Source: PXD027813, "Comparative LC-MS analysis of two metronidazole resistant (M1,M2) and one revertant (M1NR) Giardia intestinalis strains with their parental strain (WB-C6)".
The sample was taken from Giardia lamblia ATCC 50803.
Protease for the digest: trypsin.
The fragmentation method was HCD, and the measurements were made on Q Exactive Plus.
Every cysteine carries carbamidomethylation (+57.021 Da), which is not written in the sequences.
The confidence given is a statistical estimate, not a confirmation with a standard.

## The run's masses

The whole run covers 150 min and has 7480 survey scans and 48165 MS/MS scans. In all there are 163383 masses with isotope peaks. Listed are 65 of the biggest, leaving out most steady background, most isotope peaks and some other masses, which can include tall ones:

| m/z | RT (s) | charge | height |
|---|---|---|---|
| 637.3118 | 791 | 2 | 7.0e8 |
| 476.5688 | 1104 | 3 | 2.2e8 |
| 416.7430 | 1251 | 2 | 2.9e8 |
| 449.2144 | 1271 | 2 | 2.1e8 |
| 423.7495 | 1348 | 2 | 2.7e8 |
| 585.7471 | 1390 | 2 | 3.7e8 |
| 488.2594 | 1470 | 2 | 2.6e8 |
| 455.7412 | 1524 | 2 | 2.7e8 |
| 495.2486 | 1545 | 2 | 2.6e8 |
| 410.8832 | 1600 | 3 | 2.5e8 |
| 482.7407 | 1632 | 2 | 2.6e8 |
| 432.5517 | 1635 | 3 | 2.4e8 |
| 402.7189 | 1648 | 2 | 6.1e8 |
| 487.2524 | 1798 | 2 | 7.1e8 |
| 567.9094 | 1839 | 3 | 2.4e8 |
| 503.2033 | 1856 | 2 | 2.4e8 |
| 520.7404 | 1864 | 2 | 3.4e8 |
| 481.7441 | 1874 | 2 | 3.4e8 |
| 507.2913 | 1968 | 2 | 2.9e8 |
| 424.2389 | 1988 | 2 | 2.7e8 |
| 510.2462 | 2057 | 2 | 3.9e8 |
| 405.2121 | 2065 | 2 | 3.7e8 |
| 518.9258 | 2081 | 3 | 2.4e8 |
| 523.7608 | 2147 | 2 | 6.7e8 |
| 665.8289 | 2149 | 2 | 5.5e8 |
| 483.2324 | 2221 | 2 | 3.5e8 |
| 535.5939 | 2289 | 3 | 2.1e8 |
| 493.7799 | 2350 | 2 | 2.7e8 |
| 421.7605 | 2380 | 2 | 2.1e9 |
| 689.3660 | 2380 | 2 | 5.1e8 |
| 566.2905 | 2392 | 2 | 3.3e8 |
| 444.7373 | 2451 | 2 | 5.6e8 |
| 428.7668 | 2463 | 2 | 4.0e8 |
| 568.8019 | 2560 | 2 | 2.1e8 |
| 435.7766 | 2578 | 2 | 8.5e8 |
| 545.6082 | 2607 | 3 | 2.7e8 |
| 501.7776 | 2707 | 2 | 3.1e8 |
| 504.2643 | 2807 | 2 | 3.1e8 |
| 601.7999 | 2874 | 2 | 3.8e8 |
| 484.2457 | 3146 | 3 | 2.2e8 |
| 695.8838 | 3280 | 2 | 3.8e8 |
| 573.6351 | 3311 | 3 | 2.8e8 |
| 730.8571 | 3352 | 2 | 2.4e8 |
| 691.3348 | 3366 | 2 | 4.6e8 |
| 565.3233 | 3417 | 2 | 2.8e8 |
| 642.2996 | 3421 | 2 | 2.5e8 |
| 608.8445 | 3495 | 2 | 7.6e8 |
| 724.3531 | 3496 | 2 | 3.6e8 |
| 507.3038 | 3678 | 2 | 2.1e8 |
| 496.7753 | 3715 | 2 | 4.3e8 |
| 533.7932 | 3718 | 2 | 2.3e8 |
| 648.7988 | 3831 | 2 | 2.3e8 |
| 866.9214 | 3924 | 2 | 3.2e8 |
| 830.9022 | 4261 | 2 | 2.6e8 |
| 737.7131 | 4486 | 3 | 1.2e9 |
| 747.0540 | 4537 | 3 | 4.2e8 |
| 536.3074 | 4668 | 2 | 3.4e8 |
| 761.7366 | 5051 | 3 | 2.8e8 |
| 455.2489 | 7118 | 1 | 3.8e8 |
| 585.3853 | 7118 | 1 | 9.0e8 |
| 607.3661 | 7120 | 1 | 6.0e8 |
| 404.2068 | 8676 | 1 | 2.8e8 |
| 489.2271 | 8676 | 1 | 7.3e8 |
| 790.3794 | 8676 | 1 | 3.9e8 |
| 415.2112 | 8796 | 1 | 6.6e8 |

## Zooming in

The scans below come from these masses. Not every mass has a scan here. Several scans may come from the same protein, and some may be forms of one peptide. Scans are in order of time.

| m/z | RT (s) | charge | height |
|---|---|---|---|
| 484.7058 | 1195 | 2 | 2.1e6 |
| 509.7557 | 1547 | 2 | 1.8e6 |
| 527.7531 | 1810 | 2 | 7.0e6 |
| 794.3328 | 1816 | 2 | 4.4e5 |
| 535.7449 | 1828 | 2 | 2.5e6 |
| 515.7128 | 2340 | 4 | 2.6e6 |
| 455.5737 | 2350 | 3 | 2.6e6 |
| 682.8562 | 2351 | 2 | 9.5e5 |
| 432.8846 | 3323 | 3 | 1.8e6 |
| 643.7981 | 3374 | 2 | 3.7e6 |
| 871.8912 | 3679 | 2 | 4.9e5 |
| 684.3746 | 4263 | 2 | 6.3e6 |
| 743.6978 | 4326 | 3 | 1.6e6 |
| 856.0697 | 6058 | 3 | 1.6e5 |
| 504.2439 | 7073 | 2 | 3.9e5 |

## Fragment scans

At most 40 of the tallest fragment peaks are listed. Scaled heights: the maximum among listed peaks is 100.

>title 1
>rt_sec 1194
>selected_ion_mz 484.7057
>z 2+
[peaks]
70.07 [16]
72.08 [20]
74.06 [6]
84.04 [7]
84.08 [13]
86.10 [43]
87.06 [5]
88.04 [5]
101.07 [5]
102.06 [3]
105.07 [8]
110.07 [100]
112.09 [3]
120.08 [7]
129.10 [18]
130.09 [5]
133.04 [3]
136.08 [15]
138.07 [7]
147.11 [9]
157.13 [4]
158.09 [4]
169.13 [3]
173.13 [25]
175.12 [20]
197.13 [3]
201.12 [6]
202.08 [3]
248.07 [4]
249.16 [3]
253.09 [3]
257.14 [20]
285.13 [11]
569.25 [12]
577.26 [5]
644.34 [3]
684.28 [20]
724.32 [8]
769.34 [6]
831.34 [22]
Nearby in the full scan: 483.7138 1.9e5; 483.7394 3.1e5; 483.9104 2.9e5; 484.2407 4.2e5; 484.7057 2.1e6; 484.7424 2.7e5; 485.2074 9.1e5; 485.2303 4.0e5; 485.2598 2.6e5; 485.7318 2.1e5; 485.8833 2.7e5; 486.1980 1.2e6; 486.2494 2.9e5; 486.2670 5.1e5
Assignments:
y1	175.12
y4	569.25
y5	684.28
y6	831.34
b2	285.13
y1-NH3	158.09
a2	257.14
immonium D	88.04
immonium H	110.07
immonium R-NH3	112.09
immonium F	120.08
immonium C(cam)	133.04
immonium Y	136.08
Top hit: HFDCAYR, 0.99
From: Aldose reductase (GL50803_009008, A8BLJ4)

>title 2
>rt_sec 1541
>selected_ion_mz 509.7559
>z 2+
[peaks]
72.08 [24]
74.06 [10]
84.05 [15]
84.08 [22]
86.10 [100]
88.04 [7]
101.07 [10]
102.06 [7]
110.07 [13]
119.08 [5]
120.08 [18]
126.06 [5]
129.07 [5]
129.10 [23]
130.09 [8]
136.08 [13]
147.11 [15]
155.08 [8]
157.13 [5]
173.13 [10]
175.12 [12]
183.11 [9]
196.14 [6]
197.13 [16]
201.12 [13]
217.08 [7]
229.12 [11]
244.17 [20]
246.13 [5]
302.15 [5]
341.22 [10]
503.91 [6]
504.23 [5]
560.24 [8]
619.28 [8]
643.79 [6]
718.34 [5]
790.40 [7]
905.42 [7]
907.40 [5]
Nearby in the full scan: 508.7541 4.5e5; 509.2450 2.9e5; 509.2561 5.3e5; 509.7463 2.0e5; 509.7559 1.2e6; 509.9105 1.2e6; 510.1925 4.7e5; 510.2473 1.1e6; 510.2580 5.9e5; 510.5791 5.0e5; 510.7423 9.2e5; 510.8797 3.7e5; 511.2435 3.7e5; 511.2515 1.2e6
Assignments:
y1	147.11
y2	244.17
y1-H2O	129.10
y1-NH3	130.09
a1	88.04
a2	217.08
immonium T	74.06
immonium E-H2O	84.05
immonium K-NH3	84.08
immonium L/I	86.10
immonium E	102.06
Top hit: DETALASSPK, 0.50
From: Protein required for cell viability (GL50803_008782, A8B643), if the peptide is right

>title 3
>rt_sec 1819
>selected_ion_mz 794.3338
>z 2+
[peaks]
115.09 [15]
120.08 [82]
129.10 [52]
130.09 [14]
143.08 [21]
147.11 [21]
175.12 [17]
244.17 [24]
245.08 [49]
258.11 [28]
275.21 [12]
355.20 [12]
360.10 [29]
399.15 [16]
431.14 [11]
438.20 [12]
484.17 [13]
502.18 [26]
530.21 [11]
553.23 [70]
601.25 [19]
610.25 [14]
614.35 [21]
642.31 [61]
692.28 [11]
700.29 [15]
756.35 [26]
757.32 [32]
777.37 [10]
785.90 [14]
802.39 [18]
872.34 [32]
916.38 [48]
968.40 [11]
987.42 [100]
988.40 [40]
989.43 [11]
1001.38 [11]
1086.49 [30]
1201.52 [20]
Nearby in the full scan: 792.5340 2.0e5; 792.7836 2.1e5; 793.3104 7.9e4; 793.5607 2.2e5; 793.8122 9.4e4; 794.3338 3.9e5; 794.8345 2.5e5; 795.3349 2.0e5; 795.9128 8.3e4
Assignments:
y1	147.11
y2	244.17
y6	642.31
y7	756.35
y8	916.38
y9	987.42
y10	1086.49
y11	1201.52
b2	143.08
b3	258.11
b5	502.18
b6	601.25
y1-H2O	129.10
y1-NH3	130.09
y3-H2O	355.20
b5-H2O	484.17
a2	115.09
int. DE	245.08
int. DED	360.10
int. PGDE	399.15
int. ADED	431.14
Top hit: AADEDVACNPGDEPK, 0.99
From: Uncharacterized protein (GL50803_0014278, A8BXS7)

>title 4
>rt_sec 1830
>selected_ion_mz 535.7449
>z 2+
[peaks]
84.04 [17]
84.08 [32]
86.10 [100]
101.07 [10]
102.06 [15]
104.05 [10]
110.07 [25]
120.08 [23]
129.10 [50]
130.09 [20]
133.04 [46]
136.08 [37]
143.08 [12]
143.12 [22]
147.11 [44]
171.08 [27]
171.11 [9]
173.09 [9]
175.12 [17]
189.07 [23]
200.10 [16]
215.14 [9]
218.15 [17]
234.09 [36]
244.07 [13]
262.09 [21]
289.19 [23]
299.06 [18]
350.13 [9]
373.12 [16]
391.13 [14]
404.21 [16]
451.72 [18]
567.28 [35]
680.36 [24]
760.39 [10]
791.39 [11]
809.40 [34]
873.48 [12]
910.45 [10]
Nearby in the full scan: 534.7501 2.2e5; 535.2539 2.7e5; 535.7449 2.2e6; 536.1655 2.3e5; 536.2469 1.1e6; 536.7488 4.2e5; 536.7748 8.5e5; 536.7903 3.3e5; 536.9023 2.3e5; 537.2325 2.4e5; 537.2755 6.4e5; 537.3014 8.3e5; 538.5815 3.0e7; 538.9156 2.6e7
Assignments:
y1	147.11
y2	218.15
y3	289.19
y4	404.21
y5	567.28
y6	680.36
y7	809.40
y8	910.45
b2	262.09
b3	391.13
y1-H2O	129.10
y1-NH3	130.09
y7-H2O	791.39
b2-H2O	244.07
b3-H2O	373.12
a1	133.04
a2	234.09
int. AA	143.08
int. YDA	350.13
immonium E-H2O	84.04
immonium K-NH3	84.08
immonium L/I	86.10
immonium E	102.06
immonium Y	136.08
Top hit: CTEIYDAAK, 0.99
From: Uncharacterized protein (GL50803_00137641, A8BVA5)

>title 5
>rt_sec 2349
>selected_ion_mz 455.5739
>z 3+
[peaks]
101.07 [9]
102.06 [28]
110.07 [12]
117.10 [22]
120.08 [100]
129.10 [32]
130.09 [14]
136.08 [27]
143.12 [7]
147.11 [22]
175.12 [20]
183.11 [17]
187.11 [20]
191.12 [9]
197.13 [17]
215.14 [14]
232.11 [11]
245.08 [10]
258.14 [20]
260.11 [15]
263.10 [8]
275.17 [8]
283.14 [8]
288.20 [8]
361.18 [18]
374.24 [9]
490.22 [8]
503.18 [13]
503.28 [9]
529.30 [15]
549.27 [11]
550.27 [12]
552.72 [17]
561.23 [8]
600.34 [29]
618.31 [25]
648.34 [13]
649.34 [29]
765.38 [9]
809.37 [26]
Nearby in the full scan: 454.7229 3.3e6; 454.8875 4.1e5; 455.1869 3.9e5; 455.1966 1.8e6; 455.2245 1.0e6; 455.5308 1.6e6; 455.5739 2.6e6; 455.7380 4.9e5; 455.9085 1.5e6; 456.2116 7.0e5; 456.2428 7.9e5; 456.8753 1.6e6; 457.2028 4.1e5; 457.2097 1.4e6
Assignments:
y1	147.11
y2	275.17
y3	374.24
y4	503.28
y5	618.31
y6	765.38
b5	529.30
b6	600.34
y1-H2O	129.10
y1-NH3	130.09
y2-NH3	258.14
immonium Q	101.07
immonium E	102.06
immonium F	120.08
Top hit: KLETGAFDEVQK, 0.99
From: Uncharacterized protein (GL50803_00137641, A8BVA5)

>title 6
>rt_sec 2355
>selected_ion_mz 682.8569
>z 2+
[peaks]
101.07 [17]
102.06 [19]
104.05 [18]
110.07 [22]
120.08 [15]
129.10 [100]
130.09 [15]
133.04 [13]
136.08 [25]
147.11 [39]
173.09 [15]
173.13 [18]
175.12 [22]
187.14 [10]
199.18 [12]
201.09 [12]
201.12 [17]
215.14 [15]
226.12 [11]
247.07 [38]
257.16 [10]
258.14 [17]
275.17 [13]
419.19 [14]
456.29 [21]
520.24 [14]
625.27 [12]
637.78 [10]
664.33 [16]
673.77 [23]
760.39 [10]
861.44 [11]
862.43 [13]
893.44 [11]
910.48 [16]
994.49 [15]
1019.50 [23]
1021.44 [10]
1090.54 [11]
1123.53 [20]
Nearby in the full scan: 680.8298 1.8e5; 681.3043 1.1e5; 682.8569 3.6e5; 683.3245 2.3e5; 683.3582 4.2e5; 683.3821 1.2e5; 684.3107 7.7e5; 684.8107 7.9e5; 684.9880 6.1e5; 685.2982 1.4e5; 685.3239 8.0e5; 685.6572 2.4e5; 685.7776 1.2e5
Assignments:
y1	147.11
y2	275.17
y8	893.44
y9	994.49
y10	1123.53
b8	862.43
b10	1090.54
y1-H2O	129.10
y1-NH3	130.09
y2-H2O	257.16
y2-NH3	258.14
immonium Q	101.07
immonium E	102.06
immonium F	120.08
Top hit: KLETGAFDEVQK, 0.99
From: Uncharacterized protein (GL50803_00137641, A8BVA5)

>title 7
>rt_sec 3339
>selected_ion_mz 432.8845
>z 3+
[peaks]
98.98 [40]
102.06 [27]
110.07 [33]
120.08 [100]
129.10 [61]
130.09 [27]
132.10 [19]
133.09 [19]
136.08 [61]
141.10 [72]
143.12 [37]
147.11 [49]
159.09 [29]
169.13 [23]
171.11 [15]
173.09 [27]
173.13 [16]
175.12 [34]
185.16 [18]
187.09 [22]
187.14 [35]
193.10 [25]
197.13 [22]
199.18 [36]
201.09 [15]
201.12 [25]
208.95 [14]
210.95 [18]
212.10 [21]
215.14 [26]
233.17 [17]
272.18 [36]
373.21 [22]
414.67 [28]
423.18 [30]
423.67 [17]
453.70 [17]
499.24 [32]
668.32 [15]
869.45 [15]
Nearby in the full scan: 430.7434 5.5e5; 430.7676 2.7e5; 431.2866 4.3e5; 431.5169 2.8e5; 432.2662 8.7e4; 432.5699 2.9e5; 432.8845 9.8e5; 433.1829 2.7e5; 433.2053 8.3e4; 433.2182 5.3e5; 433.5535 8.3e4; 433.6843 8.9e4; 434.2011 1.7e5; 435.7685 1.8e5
Assignments:
y1	147.11
y3	373.21
y8²⁺	499.24
y1-H2O	129.10
y1-NH3	130.09
a2	272.18
immonium E	102.06
immonium H	110.07
immonium F	120.08
immonium W	159.09
Top hit: LWPNFHEPEK, 0.90
From: Aldose reductase (GL50803_009008, A8BLJ4)

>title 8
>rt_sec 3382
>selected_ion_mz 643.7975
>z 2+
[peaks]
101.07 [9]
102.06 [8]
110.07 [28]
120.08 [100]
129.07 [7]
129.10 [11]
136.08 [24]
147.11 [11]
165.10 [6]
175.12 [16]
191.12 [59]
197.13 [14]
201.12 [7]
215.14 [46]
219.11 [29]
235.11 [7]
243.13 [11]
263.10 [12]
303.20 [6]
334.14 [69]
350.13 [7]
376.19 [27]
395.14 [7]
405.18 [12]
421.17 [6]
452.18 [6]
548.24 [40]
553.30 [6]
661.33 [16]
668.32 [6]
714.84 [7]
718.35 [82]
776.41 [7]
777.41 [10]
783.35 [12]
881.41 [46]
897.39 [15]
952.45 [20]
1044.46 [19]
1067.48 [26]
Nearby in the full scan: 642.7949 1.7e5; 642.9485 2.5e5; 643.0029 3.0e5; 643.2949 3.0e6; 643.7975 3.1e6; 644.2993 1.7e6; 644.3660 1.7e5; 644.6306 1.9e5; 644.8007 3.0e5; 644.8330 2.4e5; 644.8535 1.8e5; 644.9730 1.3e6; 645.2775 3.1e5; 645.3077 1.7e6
Assignments:
y1	147.11
y3	303.20
y5	553.30
y6	668.32
y7	783.35
y8	897.39
y9	1044.46
b2	243.13
y1-H2O	129.10
a1	102.06
a2	215.14
immonium F	120.08
immonium Y	136.08
Top hit: EIFNDDSYGVK, 0.99
From: Aldose reductase (GL50803_009008, A8BLJ4)

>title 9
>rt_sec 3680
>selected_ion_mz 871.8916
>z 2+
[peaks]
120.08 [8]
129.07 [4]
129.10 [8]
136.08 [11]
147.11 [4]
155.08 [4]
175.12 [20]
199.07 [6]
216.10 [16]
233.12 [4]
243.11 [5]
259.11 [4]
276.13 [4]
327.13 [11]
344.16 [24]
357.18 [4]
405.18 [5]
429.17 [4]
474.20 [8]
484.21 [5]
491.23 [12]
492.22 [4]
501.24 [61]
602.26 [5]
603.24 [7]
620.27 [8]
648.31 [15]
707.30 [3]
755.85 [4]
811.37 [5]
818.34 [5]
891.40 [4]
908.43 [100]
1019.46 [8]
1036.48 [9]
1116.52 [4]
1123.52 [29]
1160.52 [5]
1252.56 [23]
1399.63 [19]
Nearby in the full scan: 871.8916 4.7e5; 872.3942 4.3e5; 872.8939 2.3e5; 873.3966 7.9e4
Assignments:
y1	175.12
y4	501.24
y5	648.31
y6	811.37
y7	908.43
y8	1036.48
y9	1123.52
y10	1252.56
y11	1399.63
b2	216.10
b3	344.16
b4	491.23
b5	620.27
b6	707.30
y4-NH3	484.21
y7-NH3	891.40
y8-NH3	1019.46
b2-NH3	199.07
b3-NH3	327.13
b4-NH3	474.20
b5-H2O	602.26
b5-NH3	603.24
int. NQ	243.11
int. QF	276.13
int. QFE	405.18
immonium F	120.08
immonium Y	136.08
Top hit: TNQFESQPYFPNDR, 0.99
From: Aldose reductase (GL50803_009008, A8BLJ4)

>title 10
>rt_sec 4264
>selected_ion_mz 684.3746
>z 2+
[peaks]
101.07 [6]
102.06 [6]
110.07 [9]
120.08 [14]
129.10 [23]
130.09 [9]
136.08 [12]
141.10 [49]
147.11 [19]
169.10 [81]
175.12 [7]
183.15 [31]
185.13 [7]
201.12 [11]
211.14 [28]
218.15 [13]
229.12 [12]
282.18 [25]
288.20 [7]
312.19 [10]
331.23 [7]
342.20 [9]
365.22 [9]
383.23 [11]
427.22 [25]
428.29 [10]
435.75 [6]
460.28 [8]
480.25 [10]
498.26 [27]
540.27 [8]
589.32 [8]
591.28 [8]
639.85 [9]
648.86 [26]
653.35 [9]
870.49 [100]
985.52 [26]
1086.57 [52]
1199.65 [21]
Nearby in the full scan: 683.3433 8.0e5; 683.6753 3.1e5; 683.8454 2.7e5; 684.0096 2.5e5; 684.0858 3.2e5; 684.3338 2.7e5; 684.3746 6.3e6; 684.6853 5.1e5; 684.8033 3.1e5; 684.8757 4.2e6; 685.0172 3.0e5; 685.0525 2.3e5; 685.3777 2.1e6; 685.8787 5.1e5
Assignments:
y1	147.11
y2	218.15
y3	331.23
y4	460.28
y5	589.32
y8	870.49
y8²⁺	435.75
y9	985.52
y10	1086.57
y11	1199.65
y12²⁺	648.86
b2	169.10
b3	282.18
b4	383.23
b5	498.26
y1-H2O	129.10
y1-NH3	130.09
y2-NH3	201.12
y12-H2O²⁺	639.85
b4-H2O	365.22
b5-H2O	480.25
a2	141.10
int. PL-CO	183.15
int. AL	185.13
int. PL	211.14
int. PLT	312.19
int. PLTD	427.22
int. PALEE	540.27
int. PALEEL	653.35
immonium E	102.06
Top hit: APLTDPALEELAK, 0.99
From: Aldose reductase (GL50803_009008, A8BLJ4)

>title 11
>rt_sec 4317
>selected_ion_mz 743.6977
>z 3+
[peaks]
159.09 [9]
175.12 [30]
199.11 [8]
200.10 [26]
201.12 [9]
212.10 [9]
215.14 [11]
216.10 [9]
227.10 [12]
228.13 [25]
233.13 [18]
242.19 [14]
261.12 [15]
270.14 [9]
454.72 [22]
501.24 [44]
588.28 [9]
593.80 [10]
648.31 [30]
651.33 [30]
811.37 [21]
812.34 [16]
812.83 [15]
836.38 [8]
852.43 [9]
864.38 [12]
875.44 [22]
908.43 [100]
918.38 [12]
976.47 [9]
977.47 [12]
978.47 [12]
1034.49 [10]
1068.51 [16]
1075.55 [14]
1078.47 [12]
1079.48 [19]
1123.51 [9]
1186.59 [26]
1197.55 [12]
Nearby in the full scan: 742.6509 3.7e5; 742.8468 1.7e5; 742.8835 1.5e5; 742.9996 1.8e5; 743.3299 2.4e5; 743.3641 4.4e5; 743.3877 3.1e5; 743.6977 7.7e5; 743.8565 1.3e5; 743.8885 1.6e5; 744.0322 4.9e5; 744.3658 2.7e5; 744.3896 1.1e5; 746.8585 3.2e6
Assignments:
y1	175.12
y4	501.24
y5	648.31
y6	811.37
y7	908.43
y7²⁺	454.72
b2	242.19
int. PFTNQ	588.28
Top hit: IKPFTNQFESQPYFPNDR via the M+1 peak, 0.90
From: Aldose reductase (GL50803_009008, A8BLJ4)

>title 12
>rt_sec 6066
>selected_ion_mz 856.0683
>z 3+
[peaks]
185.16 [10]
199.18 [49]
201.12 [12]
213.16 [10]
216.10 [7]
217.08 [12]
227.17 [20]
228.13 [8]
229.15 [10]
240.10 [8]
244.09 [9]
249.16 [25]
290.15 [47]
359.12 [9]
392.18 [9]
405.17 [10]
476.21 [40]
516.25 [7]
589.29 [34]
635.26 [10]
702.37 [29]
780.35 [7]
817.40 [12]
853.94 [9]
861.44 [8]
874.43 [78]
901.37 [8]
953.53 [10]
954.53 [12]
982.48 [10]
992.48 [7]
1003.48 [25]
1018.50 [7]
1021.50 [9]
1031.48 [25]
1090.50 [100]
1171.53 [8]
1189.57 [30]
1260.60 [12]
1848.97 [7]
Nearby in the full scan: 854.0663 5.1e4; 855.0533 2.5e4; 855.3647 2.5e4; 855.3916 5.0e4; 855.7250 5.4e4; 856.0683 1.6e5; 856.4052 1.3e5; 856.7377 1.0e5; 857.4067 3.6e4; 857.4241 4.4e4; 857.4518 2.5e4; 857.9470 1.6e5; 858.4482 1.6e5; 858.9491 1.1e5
Assignments:
y2	290.15
y3	405.17
y4	476.21
y5	589.29
y6	702.37
y7	817.40
y8	874.43
y9	1003.48
y10	1090.50
y11	1189.57
y12	1260.60
b3	392.18
b5	635.26
b8	1031.48
b7-NH3	901.37
a2	249.16
int. IL-CO	199.18
int. LS	201.12
int. EN-CO	216.10
int. SE	217.08
int. IL	227.17
int. EN	244.09
int. DEN	359.12
Top hit: LYDENPWLSSTAVSEGDILADDR, 0.99
From: Protein required for cell viability (GL50803_008782, A8B643)

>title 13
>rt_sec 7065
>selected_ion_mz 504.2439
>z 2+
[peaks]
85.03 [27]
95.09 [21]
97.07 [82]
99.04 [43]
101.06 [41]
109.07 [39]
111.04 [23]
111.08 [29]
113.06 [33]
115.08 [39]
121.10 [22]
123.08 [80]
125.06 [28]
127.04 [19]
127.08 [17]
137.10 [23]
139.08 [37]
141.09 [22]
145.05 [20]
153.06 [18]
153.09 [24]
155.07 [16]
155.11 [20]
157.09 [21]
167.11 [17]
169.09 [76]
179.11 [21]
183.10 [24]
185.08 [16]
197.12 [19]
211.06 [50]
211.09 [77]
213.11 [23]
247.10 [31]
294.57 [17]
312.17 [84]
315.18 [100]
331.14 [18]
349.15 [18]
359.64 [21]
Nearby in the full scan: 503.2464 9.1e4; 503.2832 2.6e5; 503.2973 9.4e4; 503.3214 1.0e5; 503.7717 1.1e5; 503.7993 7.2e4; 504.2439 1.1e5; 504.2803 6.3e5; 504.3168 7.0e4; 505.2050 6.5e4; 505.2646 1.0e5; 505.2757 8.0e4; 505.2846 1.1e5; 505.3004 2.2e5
Assignments: none
Top hit: no reliable match

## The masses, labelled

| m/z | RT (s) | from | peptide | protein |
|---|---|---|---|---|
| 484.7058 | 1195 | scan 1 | HFDCAYR | Aldose reductase (A8BLJ4) |
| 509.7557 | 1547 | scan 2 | DETALASSPK (only a guess) | Protein required for cell viability (A8B643), if the peptide is right |
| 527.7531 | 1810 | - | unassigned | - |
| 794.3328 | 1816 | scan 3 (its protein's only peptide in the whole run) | AADEDVACNPGDEPK | Uncharacterized protein (A8BXS7) (rests on one peptide) |
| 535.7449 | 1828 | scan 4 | CTEIYDAAK | Uncharacterized protein (A8BVA5) |
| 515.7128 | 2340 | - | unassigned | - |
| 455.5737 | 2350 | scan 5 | KLETGAFDEVQK | Uncharacterized protein (A8BVA5) |
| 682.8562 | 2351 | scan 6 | KLETGAFDEVQK | Uncharacterized protein (A8BVA5) |
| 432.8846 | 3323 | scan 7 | LWPNFHEPEK | Aldose reductase (A8BLJ4) |
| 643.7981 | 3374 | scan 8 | EIFNDDSYGVK | Aldose reductase (A8BLJ4) |
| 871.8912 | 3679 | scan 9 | TNQFESQPYFPNDR | Aldose reductase (A8BLJ4) |
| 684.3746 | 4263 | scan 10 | APLTDPALEELAK | Aldose reductase (A8BLJ4) |
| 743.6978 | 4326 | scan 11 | IKPFTNQFESQPYFPNDR via the M+1 peak | Aldose reductase (A8BLJ4) |
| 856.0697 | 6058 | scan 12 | LYDENPWLSSTAVSEGDILADDR | Protein required for cell viability (A8B643) |
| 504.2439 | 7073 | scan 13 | unassigned | - |

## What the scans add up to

- Scans 1, 7, 8, 9, 10 and 11: 6 peptides of Aldose reductase (GL50803_009008, A8BLJ4). These scans cover residues 31-37, 50-60, 70-79, 169-186 and 214-226 of its 303 residues.
- Scans 4, 5 and 6: 2 peptides of Uncharacterized protein (GL50803_00137641, A8BVA5). These scans cover residues 399-407 and 447-458 of its 493 residues.